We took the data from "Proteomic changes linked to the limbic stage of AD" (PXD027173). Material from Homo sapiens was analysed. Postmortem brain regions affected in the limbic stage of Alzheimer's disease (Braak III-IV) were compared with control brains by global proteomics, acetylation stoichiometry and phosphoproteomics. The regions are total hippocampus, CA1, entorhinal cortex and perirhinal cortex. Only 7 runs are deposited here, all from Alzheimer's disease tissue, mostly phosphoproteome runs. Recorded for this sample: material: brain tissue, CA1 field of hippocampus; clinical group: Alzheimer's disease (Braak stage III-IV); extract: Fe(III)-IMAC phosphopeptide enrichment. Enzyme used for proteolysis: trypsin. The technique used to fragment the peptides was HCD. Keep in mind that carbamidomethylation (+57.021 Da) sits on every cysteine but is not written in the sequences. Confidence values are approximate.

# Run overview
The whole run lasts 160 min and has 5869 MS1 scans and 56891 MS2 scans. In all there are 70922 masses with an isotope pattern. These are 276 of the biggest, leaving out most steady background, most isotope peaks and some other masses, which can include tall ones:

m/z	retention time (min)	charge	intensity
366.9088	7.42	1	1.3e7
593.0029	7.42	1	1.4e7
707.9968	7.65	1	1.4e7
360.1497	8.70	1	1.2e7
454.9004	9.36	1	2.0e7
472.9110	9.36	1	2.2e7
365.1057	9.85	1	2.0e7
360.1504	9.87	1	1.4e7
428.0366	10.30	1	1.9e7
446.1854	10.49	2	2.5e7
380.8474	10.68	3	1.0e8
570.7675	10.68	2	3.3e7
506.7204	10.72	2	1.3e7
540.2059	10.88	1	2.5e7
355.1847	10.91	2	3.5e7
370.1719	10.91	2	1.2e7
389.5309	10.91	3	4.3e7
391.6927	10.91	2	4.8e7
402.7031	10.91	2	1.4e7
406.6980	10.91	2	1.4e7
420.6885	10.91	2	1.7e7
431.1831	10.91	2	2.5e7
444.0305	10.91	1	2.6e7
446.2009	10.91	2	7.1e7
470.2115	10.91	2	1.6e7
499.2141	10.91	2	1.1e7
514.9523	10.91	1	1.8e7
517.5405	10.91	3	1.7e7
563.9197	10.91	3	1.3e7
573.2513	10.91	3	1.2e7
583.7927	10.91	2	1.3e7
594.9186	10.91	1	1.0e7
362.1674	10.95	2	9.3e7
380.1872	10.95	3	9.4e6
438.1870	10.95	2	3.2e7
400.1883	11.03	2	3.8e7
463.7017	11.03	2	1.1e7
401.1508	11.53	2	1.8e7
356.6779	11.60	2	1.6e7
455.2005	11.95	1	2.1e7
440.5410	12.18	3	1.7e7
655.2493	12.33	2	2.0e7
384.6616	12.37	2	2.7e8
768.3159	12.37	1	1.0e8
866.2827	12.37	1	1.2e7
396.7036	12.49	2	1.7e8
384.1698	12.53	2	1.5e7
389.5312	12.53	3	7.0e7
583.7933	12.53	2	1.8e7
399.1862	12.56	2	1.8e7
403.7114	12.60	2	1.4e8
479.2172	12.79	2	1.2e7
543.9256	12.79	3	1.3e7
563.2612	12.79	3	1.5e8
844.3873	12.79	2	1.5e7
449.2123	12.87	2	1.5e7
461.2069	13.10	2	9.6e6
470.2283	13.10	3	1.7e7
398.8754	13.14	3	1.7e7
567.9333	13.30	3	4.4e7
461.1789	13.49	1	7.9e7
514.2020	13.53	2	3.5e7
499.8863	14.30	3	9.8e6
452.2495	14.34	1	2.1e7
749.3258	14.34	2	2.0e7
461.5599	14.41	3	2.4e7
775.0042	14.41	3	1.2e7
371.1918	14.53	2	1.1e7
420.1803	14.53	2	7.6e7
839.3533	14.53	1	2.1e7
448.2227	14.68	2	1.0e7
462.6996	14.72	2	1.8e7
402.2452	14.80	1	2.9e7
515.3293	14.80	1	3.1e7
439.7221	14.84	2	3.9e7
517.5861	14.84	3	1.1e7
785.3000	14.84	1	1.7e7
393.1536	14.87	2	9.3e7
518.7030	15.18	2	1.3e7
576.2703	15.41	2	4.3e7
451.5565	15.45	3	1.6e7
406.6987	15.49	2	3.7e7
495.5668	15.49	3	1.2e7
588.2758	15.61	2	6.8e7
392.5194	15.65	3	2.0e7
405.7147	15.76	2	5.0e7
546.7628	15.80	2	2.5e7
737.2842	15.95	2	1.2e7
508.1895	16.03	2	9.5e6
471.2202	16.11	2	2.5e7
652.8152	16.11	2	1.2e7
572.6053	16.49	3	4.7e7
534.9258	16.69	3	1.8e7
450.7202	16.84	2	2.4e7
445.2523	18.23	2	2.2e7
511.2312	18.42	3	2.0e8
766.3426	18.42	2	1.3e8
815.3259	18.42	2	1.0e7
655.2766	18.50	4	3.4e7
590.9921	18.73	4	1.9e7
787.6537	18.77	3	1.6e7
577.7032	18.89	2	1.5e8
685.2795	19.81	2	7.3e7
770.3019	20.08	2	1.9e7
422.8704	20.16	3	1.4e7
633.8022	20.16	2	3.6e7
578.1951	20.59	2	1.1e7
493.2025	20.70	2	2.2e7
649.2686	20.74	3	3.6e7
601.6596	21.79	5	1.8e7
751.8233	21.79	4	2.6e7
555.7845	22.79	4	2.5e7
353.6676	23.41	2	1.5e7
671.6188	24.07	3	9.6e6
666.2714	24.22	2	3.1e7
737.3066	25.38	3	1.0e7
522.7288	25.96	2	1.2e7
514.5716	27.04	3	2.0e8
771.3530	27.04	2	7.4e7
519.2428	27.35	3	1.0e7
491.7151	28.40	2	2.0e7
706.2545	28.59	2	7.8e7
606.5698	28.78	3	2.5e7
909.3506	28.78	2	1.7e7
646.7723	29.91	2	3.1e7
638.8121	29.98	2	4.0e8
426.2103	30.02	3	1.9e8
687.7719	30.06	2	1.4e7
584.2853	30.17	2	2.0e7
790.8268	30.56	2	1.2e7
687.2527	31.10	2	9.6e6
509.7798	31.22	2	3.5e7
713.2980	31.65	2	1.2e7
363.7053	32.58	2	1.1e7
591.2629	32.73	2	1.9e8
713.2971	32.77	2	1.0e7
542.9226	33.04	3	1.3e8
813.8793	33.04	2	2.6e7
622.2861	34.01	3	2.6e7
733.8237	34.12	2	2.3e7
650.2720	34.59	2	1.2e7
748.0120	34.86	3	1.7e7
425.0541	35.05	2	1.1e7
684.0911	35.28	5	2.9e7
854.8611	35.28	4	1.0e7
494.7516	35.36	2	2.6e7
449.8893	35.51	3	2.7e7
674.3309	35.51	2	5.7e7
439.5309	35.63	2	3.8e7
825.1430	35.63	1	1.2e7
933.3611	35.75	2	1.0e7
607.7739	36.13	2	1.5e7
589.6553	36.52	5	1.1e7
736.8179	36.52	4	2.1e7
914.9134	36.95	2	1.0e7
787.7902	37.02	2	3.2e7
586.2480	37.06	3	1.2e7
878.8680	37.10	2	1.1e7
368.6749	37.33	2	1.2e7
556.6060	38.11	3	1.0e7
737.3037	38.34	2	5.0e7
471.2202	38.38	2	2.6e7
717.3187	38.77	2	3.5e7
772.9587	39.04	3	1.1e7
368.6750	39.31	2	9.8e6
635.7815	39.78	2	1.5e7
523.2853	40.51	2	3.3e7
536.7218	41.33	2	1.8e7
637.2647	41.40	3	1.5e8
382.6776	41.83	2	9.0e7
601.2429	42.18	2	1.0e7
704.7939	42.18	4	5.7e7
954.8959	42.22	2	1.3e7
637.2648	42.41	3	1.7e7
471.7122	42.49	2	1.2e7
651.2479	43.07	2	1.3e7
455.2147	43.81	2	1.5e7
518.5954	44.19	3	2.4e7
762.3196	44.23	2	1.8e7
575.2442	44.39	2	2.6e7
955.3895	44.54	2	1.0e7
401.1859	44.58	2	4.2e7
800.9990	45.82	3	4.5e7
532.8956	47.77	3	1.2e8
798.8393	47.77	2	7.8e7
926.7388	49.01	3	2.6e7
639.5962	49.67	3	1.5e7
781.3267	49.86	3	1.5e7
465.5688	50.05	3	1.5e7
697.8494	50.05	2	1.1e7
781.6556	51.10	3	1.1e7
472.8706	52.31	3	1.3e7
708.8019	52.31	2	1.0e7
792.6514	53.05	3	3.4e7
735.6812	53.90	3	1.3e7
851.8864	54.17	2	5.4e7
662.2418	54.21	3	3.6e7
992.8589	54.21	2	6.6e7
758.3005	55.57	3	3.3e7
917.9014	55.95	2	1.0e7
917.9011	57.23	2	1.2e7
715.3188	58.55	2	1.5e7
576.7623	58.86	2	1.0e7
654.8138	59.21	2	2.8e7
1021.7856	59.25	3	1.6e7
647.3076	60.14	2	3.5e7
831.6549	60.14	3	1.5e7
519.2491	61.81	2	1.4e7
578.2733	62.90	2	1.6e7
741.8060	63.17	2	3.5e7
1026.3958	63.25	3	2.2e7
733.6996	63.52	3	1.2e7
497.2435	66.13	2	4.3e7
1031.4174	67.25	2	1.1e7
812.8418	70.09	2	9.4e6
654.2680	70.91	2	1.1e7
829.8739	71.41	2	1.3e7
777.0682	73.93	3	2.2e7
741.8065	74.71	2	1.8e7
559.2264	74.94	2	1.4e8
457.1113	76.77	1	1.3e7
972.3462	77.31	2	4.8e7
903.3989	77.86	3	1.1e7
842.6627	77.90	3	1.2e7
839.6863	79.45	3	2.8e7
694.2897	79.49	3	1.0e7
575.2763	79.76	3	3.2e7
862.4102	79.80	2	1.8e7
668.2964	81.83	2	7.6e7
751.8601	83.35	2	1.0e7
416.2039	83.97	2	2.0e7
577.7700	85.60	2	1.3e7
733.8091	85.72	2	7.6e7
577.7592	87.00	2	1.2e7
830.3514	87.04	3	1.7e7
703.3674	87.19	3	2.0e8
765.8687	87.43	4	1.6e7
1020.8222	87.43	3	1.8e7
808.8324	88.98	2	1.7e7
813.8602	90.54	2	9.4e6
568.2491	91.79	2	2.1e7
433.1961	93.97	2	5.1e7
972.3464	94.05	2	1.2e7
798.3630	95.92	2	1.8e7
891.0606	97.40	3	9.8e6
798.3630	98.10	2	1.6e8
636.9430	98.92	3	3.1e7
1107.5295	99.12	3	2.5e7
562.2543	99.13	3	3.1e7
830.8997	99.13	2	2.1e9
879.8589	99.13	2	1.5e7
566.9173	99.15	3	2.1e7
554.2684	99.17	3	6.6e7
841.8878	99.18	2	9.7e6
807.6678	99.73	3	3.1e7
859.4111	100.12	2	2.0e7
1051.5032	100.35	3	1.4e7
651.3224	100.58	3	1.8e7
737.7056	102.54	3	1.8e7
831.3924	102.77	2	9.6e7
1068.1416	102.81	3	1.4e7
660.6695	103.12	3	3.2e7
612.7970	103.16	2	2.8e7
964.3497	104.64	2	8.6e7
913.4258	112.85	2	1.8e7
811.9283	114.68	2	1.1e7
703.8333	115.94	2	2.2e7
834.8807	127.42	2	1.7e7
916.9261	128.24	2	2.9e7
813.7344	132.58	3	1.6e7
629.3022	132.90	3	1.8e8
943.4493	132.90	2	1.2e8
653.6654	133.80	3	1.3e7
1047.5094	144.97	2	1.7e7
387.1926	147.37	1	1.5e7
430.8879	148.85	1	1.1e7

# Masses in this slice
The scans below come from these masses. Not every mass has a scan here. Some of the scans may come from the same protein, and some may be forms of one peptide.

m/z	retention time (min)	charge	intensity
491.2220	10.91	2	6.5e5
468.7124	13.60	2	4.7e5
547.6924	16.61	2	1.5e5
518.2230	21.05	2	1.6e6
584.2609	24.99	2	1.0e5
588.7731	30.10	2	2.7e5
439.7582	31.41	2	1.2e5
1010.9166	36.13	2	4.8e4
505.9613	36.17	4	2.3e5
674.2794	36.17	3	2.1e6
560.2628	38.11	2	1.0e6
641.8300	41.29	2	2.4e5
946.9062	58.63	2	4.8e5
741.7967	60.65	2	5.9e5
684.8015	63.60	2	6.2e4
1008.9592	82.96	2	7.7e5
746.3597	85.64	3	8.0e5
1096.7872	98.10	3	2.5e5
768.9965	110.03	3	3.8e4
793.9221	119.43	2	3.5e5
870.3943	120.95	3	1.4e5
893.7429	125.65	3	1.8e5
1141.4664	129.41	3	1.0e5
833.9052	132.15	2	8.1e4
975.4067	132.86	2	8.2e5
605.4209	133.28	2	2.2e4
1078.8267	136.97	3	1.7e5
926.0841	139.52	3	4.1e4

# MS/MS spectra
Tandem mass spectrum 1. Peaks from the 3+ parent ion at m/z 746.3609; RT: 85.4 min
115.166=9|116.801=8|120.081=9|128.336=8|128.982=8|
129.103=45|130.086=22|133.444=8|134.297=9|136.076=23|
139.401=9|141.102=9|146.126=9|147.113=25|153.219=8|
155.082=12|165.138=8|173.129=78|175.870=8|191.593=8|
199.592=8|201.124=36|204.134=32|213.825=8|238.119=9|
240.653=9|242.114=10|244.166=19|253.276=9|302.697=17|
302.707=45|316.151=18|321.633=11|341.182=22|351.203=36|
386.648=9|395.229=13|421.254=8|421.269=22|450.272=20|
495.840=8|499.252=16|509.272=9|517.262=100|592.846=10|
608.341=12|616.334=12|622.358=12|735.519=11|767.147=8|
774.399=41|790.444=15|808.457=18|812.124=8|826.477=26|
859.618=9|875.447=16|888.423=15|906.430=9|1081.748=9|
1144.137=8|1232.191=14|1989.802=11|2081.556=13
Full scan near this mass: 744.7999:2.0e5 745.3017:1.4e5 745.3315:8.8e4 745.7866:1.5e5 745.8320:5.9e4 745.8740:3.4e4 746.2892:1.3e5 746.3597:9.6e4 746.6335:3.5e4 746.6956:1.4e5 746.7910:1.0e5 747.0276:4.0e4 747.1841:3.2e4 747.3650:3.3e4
Proposed sequence: TVGT[Phospho]PIASVPGSTNTGTVPGSEK (likely)
From: 26S proteasome non-ATPase regulatory subunit 1 (PSMD1, Q99460), if the peptide is right
Fragment annotation:
y1 +K	147.113
y5	517.262
y6 +V	616.334
y8 +GT	774.399
y9 +T	875.447
b2 +TV	201.124
b9	906.430
y1-18	129.103
y1-17	130.086
y5-18	499.252
b4-98	341.182
b7-98	622.358
b9-98	808.457
b9-18	888.423
a2	173.129
internal PGS	242.114

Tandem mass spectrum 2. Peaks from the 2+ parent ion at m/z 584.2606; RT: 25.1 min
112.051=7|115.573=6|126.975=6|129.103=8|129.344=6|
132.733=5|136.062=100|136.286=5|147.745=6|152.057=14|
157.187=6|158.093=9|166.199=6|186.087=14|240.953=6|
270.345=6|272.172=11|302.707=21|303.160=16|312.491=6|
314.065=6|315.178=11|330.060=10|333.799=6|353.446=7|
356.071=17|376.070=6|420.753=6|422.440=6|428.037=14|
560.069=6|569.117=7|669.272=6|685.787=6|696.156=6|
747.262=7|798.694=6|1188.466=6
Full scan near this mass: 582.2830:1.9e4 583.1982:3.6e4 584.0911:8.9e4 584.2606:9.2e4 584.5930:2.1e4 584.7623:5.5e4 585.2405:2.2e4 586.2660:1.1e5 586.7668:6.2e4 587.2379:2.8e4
Proposed sequence: NASGVVNSS[Phospho]PR (toss-up) / NAS[Phospho]GVVNSSPR (long shot) / NASGVVNS[Phospho]SPR (long shot)
The site of the modification is ambiguous.
From: Macoilin (MACO1, Q8N5G2), if the peptide is right
Fragment annotation (first sequence):
y2 +PR	272.172
b2 +NA	186.087
a2	158.093

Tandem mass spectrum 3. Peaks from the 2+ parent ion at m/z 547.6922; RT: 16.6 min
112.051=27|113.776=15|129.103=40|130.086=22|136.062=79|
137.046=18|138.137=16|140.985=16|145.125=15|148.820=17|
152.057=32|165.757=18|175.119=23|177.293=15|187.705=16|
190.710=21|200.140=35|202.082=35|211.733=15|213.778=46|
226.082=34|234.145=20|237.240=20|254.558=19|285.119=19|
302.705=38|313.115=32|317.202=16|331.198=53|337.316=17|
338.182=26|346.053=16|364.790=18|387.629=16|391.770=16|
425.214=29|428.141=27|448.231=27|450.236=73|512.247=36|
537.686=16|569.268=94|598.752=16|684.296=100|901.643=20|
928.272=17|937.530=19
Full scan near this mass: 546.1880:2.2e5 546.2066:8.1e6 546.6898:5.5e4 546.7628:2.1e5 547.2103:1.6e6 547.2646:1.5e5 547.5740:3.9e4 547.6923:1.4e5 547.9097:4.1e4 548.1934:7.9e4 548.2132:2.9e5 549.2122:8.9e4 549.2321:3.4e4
Proposed sequence: DS[Phospho]QDGSSYR (near certain)
From: LIM and SH3 domain protein 1 (LASP1, Q14847)
Fragment annotation:
y1 +R	175.119
y2 +Y	338.182
y3 +S	425.214
y4 +S	512.247
y5 +G	569.268
y6 +D	684.296
b3-98	313.115
b4-98	428.141

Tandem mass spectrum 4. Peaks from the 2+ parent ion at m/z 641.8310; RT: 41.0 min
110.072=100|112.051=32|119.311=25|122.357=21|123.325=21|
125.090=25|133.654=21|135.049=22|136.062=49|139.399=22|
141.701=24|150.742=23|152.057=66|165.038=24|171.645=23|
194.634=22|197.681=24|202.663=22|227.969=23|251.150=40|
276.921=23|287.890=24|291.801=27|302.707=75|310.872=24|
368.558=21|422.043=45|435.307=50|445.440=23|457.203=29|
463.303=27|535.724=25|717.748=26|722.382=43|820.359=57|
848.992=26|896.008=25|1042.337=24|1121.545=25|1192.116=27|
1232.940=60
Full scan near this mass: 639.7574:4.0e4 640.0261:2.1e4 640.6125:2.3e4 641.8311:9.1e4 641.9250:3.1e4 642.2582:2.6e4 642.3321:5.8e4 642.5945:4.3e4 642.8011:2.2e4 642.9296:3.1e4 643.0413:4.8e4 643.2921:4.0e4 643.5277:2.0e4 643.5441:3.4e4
Proposed sequence: VILHPTPNS[Phospho]PK (toss-up) / VILHPT[Phospho]PNSPK (long shot)
The site of the modification is ambiguous.
From: Calcium-dependent secretion activator 1 (CADPS, Q9ULU8), if the peptide is right
Fragment annotation (first sequence):
y7	820.359
b4	463.303
y7-98	722.382
a4	435.307
imm(H)	110.072

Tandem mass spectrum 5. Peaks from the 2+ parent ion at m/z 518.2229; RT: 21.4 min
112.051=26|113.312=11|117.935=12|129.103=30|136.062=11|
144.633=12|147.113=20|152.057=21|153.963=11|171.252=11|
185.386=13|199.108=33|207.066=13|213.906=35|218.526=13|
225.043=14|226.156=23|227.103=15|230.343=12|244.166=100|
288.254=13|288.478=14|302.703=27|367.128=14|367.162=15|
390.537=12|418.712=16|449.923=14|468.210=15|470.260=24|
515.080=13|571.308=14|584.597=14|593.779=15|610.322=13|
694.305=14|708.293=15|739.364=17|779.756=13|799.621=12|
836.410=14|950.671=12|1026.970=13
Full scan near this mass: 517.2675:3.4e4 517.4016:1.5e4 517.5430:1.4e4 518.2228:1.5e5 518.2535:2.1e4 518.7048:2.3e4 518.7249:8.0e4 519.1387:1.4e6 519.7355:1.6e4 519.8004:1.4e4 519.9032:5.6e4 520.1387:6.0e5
Proposed sequence: TPEAS[Phospho]PEPK (near certain)
From: 26S proteasome non-ATPase regulatory subunit 1 (PSMD1, Q99460)
Fragment annotation:
y1 +K	147.113
y2 +P	244.166
y4 +PE	470.260
y6 +AS[Phospho]	708.293
b2 +TP	199.108
y1-18	129.103
y2-18	226.156
y6-98	610.322
y7-98	739.364
y8-98	836.410
y8-98^2	418.712
b5-98	468.210
b7-98	694.305

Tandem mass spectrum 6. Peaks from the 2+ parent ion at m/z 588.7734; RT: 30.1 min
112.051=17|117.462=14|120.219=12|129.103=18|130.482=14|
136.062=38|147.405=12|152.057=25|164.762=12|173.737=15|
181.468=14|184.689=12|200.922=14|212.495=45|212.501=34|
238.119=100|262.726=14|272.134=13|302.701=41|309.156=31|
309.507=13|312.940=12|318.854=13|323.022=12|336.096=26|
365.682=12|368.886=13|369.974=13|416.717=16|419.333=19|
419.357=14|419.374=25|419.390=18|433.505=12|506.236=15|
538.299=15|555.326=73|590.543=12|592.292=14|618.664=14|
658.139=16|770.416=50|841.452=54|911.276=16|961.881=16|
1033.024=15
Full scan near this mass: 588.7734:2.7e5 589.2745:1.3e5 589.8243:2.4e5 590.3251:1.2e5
Proposed sequence: S[Phospho]PAASQPPVSR (very likely)
From: Isoform PDE4B3 of 3',5'-cyclic-AMP phosphodiesterase 4B (PDE4B, Q07343-3) (or a close relative)
Fragment annotation:
y5	555.326
y7 +SQ	770.416
y8 +A	841.452
b3 +S[Phospho]PA	336.096
y5-17	538.299
b3-98	238.119
b4-98	309.156

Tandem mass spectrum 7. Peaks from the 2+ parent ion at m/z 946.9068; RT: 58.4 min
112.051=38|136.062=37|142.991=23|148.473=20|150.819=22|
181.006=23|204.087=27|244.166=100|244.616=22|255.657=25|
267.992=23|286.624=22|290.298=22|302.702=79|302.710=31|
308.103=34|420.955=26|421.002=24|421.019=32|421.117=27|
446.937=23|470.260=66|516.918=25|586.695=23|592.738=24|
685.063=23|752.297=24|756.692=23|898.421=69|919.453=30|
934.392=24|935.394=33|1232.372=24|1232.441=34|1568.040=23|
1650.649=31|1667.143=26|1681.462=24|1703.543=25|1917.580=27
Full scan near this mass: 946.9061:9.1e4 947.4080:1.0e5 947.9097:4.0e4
Proposed sequence: TSSAFVGKT[Phospho]PEAS[Phospho]PEPK (long shot) / T[Phospho]SSAFVGKTPEAS[Phospho]PEPK (long shot)
The site of the modification is ambiguous.
From: 26S proteasome non-ATPase regulatory subunit 1 (PSMD1, Q99460), if the peptide is right
Fragment annotation (first sequence):
y2 +PK	244.166
y4 +PE	470.260
y8	934.392
b14-17^2	752.297

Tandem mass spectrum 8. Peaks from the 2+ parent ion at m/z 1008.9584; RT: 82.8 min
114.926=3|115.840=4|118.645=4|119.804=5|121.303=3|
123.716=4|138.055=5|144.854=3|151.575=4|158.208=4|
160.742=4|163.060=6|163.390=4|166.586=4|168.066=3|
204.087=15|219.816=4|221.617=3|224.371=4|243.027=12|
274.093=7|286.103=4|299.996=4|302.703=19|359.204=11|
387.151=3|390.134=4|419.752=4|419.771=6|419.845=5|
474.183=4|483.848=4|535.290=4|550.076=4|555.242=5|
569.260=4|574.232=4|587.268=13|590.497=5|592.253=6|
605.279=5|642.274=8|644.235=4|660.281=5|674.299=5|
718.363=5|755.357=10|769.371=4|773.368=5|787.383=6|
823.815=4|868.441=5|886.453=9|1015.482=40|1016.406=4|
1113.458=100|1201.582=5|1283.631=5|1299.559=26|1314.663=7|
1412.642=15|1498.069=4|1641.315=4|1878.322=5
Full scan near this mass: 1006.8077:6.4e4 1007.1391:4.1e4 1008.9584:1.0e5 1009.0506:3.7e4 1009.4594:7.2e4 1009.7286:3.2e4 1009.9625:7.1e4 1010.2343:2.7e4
Proposed sequence: TSSESIISVPASSTSGS[Phospho]PSR (toss-up) / TSSESIISVPASSTS[Phospho]GSPSR (long shot) / TSSESIISVPASS[Phospho]TSGSPSR (long shot) / TSSESIISVPASST[Phospho]SGSPSR (long shot)
The site of the modification is ambiguous.
From: Actin-binding LIM protein 2 (ABLIM2, Q6H8Q1)
Fragment annotation (first sequence):
y3 +PSR	359.204
y10	1016.406
y11 +P	1113.458
y13 +SV	1299.559
y14 +I	1412.642
b6	605.279
b7 +I	718.363
y11-98	1015.482
y13-98	1201.582
y14-98	1314.663
b4-18	387.151
b5-18	474.183
b6-18	587.268
b8-18	787.383
b9-18	886.453

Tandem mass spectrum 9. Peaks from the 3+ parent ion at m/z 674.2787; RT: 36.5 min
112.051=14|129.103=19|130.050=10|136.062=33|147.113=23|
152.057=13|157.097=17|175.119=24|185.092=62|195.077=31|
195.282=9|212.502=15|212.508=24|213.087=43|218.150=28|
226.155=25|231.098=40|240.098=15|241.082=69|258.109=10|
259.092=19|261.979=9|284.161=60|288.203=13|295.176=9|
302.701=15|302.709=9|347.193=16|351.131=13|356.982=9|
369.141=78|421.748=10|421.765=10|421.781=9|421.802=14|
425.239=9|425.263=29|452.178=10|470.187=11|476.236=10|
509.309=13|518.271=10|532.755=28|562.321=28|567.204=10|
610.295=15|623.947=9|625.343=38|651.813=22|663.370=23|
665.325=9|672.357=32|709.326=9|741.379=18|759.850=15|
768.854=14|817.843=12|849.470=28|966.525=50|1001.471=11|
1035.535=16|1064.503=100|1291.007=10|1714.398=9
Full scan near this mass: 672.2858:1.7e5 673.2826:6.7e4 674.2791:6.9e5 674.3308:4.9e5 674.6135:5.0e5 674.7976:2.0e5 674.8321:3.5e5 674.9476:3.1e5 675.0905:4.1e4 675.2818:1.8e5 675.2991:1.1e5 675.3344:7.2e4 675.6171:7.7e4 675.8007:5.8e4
Proposed sequence: EEQTDTS[Phospho]DGESVTHHIR (very likely)
From: Guanine nucleotide-binding protein-like 1 (GNL1, P36915)
Fragment annotation:
y1 +R	175.119
y2 +I	288.203
y3 +H	425.263
y4 +H	562.321
y5 +T	663.370
y7 +SV	849.470
y7^2	425.239
y9 +GE	1035.535
y9^2	518.271
y14^2	817.843
b2 +EE	259.092
y11-98^2	610.295
y14-98^2	768.854
b2-18	241.082
b3-18	369.141
b4-18	470.187
a2	231.098

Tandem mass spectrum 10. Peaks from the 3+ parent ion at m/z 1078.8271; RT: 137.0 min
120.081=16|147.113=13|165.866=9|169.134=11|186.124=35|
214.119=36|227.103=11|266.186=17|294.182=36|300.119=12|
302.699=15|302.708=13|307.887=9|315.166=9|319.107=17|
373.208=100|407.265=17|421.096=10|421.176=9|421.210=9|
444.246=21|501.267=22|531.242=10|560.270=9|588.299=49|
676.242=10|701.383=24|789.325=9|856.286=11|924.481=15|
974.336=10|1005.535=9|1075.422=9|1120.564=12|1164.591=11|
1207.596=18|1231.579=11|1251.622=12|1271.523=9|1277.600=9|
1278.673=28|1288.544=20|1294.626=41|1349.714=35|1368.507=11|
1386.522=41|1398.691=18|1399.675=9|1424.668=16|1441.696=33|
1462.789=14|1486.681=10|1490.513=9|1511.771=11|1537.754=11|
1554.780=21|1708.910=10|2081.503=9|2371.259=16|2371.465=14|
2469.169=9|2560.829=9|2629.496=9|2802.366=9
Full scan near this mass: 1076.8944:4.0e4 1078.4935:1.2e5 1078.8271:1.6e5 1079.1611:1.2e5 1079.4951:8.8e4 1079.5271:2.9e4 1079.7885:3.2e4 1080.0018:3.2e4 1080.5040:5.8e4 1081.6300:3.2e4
Proposed sequence: NVTESPS[Phospho]FSAGDN[Deamidated]PPVLFSSDFRISGAPEK as its M+1 isotope (long shot) / NVTESPSFSAGDNPPVLFS[Phospho]SDFRISGAPEK as its M+2 isotope (long shot) / NVTESPSFSAGDNPPVLFSS[Phospho]DFRISGAPEK as its M+2 isotope (long shot) / NVTESPSFS[Phospho]AGDNPPVLFSSDFRISGAPEK as its M+2 isotope (long shot)
From: Myelin-associated glycoprotein (MAG, P20916), if the peptide is right
Fragment annotation (first sequence):
y1 +K	147.113
y3 +PE	373.208
y4 +A	444.246
y5 +G	501.267
y6 +S	588.299
y7 +I	701.383
b2 +NV	214.119
b3 +T	315.166
b5 +ES	531.242
a2	186.124
internal PPV	294.182
internal PPVL	407.265
imm(F)	120.081

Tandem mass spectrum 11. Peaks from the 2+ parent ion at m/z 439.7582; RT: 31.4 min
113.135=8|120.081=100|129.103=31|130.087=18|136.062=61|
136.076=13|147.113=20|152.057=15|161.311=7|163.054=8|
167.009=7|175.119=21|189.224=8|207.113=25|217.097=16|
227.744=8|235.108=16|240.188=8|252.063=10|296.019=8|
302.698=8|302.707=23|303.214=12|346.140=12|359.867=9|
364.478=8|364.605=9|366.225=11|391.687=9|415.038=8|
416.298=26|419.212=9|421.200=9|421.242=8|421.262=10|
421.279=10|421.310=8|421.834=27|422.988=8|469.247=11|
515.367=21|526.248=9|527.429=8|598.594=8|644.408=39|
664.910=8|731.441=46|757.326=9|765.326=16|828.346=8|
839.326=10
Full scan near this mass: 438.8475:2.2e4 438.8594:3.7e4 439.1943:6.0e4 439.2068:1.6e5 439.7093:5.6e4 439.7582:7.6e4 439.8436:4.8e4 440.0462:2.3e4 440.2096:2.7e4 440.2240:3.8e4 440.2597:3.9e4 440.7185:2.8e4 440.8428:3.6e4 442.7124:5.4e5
Proposed sequence: FSEVLKR (very likely)
From: Creatine kinase B-type (CKB, P12277)
Fragment annotation:
y1 +R	175.119
y2 +K	303.214
y3 +L	416.298
y4 +V	515.367
y5 +E	644.408
y6 +S	731.441
y6^2	366.225
b2 +FS	235.108
b2-18	217.097
b3-18	346.140
a2	207.113
imm(F)	120.081

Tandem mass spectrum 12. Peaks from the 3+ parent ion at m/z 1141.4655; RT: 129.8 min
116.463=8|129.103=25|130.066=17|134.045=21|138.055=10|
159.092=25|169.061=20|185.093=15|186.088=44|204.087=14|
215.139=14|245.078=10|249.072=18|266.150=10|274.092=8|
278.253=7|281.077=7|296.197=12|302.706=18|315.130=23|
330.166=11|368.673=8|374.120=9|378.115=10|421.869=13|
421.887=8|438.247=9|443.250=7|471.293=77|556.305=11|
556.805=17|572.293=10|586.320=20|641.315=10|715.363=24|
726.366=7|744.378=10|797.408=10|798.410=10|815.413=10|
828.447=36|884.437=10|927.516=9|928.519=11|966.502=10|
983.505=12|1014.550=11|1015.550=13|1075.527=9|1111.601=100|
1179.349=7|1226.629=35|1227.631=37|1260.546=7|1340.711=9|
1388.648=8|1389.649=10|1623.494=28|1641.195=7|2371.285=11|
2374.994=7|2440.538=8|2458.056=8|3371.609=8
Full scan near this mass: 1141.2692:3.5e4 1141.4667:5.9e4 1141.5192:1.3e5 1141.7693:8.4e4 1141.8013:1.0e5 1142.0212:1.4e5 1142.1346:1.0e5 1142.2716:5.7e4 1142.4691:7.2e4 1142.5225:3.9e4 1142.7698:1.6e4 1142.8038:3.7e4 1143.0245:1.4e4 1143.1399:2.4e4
Proposed sequence: LTVEEATASVSEGGGLQGISMKDS[Phospho]DEEDEEDD (toss-up) / LTVEEATASVSEGGGLQGIS[Phospho]MKDSDEEDEEDD (toss-up)
The site of the modification is ambiguous.
From: Calcium-dependent secretion activator 1 (CADPS, Q9ULU8)
Fragment annotation (first sequence):
y1 +D	134.045
y2 +D	249.072
y3 +E	378.115
y13	1623.494
b2 +LT	215.139
b4 +VE	443.250
b5 +E	572.293
b7 +AT	744.378
b8 +A	815.413
b15	1388.648
y10-98	1179.349
b3-18	296.197
b7-18	726.366
b8-18	797.408
b9-18	884.437
b10-18	983.505
b15 iso1	1389.649

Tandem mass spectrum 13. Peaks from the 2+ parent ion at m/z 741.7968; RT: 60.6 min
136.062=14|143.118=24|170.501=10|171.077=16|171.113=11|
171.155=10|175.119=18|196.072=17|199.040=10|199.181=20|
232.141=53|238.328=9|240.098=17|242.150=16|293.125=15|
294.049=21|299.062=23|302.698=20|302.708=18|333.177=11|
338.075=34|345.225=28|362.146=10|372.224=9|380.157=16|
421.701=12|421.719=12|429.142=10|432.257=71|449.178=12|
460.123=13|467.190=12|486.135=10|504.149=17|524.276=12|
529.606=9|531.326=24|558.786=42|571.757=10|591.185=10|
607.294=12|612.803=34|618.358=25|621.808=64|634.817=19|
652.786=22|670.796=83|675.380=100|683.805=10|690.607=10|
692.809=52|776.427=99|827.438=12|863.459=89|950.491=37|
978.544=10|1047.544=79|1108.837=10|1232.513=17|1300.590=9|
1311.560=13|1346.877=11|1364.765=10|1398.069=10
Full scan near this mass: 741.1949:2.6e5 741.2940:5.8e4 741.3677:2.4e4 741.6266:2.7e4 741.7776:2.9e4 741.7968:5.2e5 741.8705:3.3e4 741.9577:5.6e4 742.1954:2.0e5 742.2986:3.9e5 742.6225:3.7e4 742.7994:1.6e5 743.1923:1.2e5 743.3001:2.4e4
Proposed sequence: TS[Phospho]S[Phospho]PSSTGSVSLGR (likely) / T[Phospho]SS[Phospho]PSSTGSVSLGR (long shot)
The site of the modification is ambiguous.
From: Actin-binding LIM protein 2 (ABLIM2, Q6H8Q1)
Fragment annotation (first sequence):
y1 +R	175.119
y2 +G	232.141
y3 +L	345.225
y4 +S	432.257
y5 +V	531.326
y6 +S	618.358
y7 +G	675.380
y8 +T	776.427
y9 +S	863.459
y10 +S	950.491
y11 +P	1047.544
y11^2	524.276
y12-98^2	558.786
b2-98	171.077
b3-98	338.075
prec-98^2	692.809
internal LG-28	143.118
internal LG	171.113

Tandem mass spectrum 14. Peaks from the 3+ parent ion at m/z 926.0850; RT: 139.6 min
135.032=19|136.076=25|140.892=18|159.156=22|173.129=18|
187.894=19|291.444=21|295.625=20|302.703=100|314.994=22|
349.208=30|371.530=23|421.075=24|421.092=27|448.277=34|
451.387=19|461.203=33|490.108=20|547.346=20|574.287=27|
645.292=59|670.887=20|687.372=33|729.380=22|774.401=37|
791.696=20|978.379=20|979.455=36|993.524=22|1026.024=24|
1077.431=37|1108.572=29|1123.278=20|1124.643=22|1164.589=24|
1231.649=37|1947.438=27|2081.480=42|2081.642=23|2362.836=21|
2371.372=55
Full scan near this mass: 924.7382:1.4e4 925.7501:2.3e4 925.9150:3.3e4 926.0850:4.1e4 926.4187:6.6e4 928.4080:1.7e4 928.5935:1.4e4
Proposed sequence: ASS[Phospho]PVEELLTMEDEGNSDMLVVTTK as its M+1 isotope (toss-up) / AS[Phospho]SPVEELLTMEDEGNSDMLVVTTK as its M+1 isotope (long shot) / ASSPVEELLT[Phospho]MEDEGNSDMLVVTTK as its M+1 isotope (long shot)
The site of the modification is ambiguous.
From: Tax1-binding protein 1 (TAX1BP1, Q86VP1), if the peptide is right
Fragment annotation (first sequence):
y3 +TTK	349.208
y4 +V	448.277
y5 +V	547.346
y9	993.524
y11 +GN	1164.589
y11-17^2	574.287

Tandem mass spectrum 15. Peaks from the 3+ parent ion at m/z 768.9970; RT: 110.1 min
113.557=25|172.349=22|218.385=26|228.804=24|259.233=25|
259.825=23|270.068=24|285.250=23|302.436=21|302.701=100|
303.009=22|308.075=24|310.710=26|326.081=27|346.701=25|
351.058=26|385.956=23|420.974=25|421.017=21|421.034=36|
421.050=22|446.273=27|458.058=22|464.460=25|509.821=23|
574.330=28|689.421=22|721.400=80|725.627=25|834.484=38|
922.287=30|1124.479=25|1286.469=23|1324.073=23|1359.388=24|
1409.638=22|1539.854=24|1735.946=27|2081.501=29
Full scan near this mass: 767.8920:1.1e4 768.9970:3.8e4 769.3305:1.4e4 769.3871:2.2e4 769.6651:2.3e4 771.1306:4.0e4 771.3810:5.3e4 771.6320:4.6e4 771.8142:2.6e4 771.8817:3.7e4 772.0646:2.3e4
Proposed sequence: SGSAHEYSSS[Phospho]PDDAIFQSLAR (long shot) / S[Phospho]GSAHEYSSSPDDAIFQSLAR (long shot) / SGSAHEYSS[Phospho]SPDDAIFQSLAR (long shot) / SGSAHEYS[Phospho]SSPDDAIFQSLAR (long shot)
The site of the modification is ambiguous.
From: Carboxypeptidase E (CPE, P16870), if the peptide is right
Fragment annotation (first sequence):
y4	446.273
y5 +Q	574.330
y6 +F	721.400
y7 +I	834.484

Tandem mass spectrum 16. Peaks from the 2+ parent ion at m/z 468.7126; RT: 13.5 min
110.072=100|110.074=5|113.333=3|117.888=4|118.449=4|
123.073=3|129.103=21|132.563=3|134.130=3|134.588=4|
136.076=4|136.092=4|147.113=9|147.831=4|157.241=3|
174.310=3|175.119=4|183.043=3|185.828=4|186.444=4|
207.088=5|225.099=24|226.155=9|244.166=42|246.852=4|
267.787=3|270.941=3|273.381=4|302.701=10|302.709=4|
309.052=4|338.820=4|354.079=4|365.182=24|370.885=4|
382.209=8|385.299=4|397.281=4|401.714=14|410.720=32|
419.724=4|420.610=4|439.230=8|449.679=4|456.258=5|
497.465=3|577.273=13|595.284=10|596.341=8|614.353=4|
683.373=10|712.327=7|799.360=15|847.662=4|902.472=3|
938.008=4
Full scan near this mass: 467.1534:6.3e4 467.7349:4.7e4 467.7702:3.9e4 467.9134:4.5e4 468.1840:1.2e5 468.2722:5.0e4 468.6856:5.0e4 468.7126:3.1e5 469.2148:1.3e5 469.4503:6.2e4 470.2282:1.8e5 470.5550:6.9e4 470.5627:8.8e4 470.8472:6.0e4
Proposed sequence: HSTLSS[Phospho]PK (very likely) / HSTLS[Phospho]SPK (long shot)
The site of the modification is ambiguous.
From: Pleckstrin homology domain-containing family A member 5 (PLEKHA5, Q9HAU0)
Fragment annotation (first sequence):
y1 +K	147.113
y2 +P	244.166
y6	712.327
y7 +S	799.360
b2 +HS	225.099
b4 +TL	439.230
y1-18	129.103
y2-18	226.155
y6-98	614.353
b2-18	207.088
b6-98	595.284
prec-98^2	419.724
imm(H)	110.072

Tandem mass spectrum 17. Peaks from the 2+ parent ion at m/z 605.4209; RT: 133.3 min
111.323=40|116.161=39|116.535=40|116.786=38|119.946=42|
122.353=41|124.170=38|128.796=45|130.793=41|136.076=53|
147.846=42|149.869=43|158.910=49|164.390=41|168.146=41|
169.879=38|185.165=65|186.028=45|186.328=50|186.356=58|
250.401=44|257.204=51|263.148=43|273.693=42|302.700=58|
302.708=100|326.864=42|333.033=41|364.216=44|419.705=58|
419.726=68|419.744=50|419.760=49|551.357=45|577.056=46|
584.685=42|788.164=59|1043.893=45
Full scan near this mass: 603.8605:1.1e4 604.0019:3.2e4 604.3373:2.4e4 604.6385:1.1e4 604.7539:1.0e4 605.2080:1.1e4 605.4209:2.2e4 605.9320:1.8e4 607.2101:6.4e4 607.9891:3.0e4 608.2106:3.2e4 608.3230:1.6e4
Proposed sequence: no reliable match

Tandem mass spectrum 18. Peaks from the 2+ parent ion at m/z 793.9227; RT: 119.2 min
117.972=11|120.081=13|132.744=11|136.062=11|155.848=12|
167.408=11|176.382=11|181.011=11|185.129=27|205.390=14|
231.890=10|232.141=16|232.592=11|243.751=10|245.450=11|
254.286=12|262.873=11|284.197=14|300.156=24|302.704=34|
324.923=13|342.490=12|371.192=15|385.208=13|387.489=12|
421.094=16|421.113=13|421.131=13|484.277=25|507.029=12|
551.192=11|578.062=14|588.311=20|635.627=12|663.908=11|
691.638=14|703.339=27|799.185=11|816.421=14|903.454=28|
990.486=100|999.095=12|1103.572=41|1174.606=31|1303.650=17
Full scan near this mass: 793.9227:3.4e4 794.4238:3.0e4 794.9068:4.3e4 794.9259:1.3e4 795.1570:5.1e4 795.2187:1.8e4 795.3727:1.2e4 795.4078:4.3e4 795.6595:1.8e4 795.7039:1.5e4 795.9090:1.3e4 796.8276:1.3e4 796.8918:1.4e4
Proposed sequence: LAVEALSSLDGDLAGR (near certain)
From: Creatine kinase B-type (CKB, P12277)
Fragment annotation:
y2 +GR	232.141
y6	588.311
y7 +D	703.339
y8 +L	816.421
y9 +S	903.454
y10 +S	990.486
y11 +L	1103.572
y12 +A	1174.606
y13 +E	1303.650
b2 +LA	185.129
b3 +V	284.197
b5 +EA	484.277
internal AVE	300.156
internal AVEA	371.192

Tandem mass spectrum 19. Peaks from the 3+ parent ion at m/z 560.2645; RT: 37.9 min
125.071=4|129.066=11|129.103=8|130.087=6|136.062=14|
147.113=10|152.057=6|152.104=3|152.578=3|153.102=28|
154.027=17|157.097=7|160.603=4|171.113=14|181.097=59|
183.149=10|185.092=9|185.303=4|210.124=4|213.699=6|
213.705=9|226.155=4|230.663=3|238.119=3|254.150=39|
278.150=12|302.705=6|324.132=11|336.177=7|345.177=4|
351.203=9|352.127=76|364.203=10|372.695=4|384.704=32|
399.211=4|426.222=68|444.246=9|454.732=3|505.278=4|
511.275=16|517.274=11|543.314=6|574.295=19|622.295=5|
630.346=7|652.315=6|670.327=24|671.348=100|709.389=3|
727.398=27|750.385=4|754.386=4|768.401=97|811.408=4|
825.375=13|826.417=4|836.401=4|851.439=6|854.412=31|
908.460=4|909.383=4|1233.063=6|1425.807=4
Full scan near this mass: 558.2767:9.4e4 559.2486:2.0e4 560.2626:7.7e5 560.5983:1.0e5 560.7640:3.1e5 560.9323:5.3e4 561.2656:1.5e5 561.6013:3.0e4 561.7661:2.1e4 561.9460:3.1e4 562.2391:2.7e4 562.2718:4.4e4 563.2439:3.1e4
Proposed sequence: AGGGRPSSPSPSVVS[Phospho]EK (near certain)
From: Calcium-dependent secretion activator 1 (CADPS, Q9ULU8)
Fragment annotation:
y1 +K	147.113
y7	825.375
b2 +AG	129.066
b5 +GGR	399.211
b8 +PSS	670.327
b10 +PS	854.412
y1-18	129.103
y1-17	130.087
y3-98	345.177
y4-98	444.246
y5-98	543.314
y6-98	630.346
y7-98	727.398
y7-98^2	364.203
b8-18	652.315
b10-18	836.401
a10	826.417

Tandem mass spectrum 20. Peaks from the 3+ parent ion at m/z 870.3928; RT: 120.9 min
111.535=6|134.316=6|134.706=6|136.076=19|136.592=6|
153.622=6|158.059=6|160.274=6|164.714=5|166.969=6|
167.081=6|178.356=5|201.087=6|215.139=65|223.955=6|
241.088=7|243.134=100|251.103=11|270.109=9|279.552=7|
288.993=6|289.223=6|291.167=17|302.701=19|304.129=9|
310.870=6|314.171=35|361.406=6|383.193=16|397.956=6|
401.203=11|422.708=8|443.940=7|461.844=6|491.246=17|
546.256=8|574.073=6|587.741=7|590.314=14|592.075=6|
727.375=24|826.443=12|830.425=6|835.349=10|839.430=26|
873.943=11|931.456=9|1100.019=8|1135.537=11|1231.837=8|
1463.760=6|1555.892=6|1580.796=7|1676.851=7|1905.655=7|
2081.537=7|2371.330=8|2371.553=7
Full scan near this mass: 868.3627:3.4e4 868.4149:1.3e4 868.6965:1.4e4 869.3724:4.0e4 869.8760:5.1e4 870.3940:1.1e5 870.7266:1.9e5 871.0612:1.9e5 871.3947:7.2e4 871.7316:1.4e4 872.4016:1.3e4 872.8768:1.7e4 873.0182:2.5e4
Proposed sequence: LEASYSDS[Phospho]PPGEEDLLVHVAEGSK (likely) / LEASYS[Phospho]DSPPGEEDLLVHVAEGSK (long shot)
The site of the modification is ambiguous.
From: Autophagy-related protein 9A (ATG9A, Q7Z3C6)
Fragment annotation (first sequence):
y3 +GSK	291.167
y5 +AE	491.246
y6 +V	590.314
y7 +H	727.375
y8 +V	826.443
y16	1676.851
b2 +LE	243.134
b3 +A	314.171
b4 +S	401.203
b4-18	383.193
b5-18	546.256
b8-98	835.349
a2	215.139
internal EA	201.087
internal SY	251.103
imm(Y)	136.076

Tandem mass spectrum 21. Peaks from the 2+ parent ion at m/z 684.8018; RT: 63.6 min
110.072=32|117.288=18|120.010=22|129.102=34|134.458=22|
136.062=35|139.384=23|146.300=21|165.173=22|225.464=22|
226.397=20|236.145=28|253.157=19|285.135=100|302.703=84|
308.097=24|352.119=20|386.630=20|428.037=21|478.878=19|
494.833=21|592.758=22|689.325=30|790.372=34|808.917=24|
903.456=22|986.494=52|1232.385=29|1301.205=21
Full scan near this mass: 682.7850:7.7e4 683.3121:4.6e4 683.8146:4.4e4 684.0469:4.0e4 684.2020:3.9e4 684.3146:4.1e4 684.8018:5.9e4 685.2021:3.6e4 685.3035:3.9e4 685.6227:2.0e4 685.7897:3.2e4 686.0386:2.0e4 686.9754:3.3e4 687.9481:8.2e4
Proposed sequence: FHT[Phospho]ITTSYYR (very likely)
From: Ras-related protein Rab-10 (RAB10, P61026)
Fragment annotation:
y5	689.325
y6 +T	790.372
y7 +I	903.456
b2 +FH	285.135
y8-98	986.494
imm(H)	110.072

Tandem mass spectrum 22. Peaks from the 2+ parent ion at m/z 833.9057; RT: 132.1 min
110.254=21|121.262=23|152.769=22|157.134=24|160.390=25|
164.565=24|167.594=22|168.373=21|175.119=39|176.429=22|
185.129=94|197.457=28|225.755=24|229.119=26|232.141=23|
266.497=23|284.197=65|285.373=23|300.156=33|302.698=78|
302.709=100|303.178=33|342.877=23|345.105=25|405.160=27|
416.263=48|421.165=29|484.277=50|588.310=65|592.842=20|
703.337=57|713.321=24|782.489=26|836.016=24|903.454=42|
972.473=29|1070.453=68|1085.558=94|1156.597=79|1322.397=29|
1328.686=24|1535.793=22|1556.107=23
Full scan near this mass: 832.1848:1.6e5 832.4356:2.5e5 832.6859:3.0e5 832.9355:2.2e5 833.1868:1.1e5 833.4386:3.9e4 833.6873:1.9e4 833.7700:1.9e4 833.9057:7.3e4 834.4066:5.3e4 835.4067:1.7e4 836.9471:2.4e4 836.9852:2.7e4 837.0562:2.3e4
Relative to scan 18, this peptide measures about 79.97 Da heavier. The peaks in common include that scan's b2, b3, b5, y2, y6, y7 and y9. Shifted by that mass: that scan's y10 to 1070.453.
Proposed sequence: LAVEALS[Phospho]SLDGDLAGR (near certain)
From: Creatine kinase B-type (CKB, P12277)
Fragment annotation:
y1 +R	175.119
y2 +G	232.141
y3 +A	303.178
y4 +L	416.263
y6 +GD	588.310
y7 +D	703.337
y9 +SL	903.454
y10 +S[Phospho]	1070.453
b2 +LA	185.129
b3 +V	284.197
b5 +EA	484.277
y10-98	972.473
y11-98	1085.558
y12-98	1156.597
a2	157.134
internal VE	229.119
internal AVE	300.156

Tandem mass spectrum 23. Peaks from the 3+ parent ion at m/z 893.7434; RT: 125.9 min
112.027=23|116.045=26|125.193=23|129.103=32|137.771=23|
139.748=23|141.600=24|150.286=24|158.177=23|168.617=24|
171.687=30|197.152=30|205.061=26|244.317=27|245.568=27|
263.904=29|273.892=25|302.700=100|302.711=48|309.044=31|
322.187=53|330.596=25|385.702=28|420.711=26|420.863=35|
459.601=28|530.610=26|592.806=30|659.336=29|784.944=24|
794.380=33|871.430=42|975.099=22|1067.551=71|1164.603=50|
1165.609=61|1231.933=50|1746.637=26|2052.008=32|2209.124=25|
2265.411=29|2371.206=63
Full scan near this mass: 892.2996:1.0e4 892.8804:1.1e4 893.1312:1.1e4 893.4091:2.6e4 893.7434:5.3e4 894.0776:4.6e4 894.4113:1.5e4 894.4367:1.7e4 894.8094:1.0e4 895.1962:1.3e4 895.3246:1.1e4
Proposed sequence: KNVTESPSFS[Phospho]AGDNPPVLFSSDFR as its M+1 isotope (long shot) / KNVTESPS[Phospho]FSAGDNPPVLFSSDFR as its M+1 isotope (long shot)
The site of the modification is ambiguous.
From: Myelin-associated glycoprotein (MAG, P20916), if the peptide is right
Fragment annotation (first sequence):
y2 +FR	322.187
y7	871.430
y9 +PV	1067.551
y10 +P	1164.603
b6	659.336
y10 iso1	1165.609

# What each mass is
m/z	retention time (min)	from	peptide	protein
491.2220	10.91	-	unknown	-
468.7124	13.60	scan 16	HSTLSS[Phospho]PK (site uncertain)	PLEKHA5
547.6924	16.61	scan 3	DS[Phospho]QDGSSYR	LASP1
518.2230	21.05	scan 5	TPEAS[Phospho]PEPK	PSMD1
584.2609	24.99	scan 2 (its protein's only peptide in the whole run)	NASGVVNSS[Phospho]PR (only a guess)	MACO1, if the peptide is right (rests on one peptide)
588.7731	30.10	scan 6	S[Phospho]PAASQPPVSR	PDE4B (or a close relative)
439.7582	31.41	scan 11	FSEVLKR	CKB
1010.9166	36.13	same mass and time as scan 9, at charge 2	EEQTDTS[Phospho]DGESVTHHIR	GNL1
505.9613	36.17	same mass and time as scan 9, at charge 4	EEQTDTS[Phospho]DGESVTHHIR	GNL1
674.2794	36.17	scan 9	EEQTDTS[Phospho]DGESVTHHIR	GNL1
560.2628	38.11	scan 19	AGGGRPSSPSPSVVS[Phospho]EK	CADPS
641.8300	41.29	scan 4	VILHPTPNS[Phospho]PK (uncertain)	CADPS, if the peptide is right
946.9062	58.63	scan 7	TSSAFVGKT[Phospho]PEAS[Phospho]PEPK (only a guess)	PSMD1, if the peptide is right
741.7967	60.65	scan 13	TS[Phospho]S[Phospho]PSSTGSVSLGR (site uncertain)	ABLIM2
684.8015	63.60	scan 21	FHT[Phospho]ITTSYYR	RAB10
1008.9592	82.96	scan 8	TSSESIISVPASSTSGS[Phospho]PSR (site uncertain)	ABLIM2
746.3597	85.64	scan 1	TVGT[Phospho]PIASVPGSTNTGTVPGSEK (uncertain)	PSMD1, if the peptide is right
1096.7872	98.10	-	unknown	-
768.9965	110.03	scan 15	SGSAHEYSSS[Phospho]PDDAIFQSLAR (only a guess)	CPE, if the peptide is right
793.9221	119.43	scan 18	LAVEALSSLDGDLAGR	CKB
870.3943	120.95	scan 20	LEASYSDS[Phospho]PPGEEDLLVHVAEGSK (site uncertain)	ATG9A
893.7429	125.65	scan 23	KNVTESPSFS[Phospho]AGDNPPVLFSSDFR as its M+1 isotope (only a guess)	MAG, if the peptide is right
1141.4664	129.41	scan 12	LTVEEATASVSEGGGLQGISMKDS[Phospho]DEEDEEDD (site uncertain)	CADPS
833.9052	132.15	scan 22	LAVEALS[Phospho]SLDGDLAGR	CKB
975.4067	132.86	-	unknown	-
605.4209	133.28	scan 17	unknown	-
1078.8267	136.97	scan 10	NVTESPS[Phospho]FSAGDN[Deamidated]PPVLFSSDFRISGAPEK as its M+1 isotope (only a guess)	MAG, if the peptide is right
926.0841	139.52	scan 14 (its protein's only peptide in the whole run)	ASS[Phospho]PVEELLTMEDEGNSDMLVVTTK as its M+1 isotope (only a guess)	TAX1BP1, if the peptide is right (rests on one peptide)

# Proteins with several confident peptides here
- Scans 8 and 13: 2 peptides of Actin-binding LIM protein 2 (ABLIM2, Q6H8Q1). These scans cover residues 278-297 and 362-375 of its 611 residues.
- Scans 11, 18 and 22: 2 peptides of Creatine kinase B-type (CKB, P12277). These scans cover residues 157-172 and 308-314 of its 381 residues.
- Scans 12 and 19: 2 peptides of Calcium-dependent secretion activator 1 (CADPS, Q9ULU8). These scans cover residues 84-100 and 1322-1353 of its 1353 residues. Scan 4 may belong here too.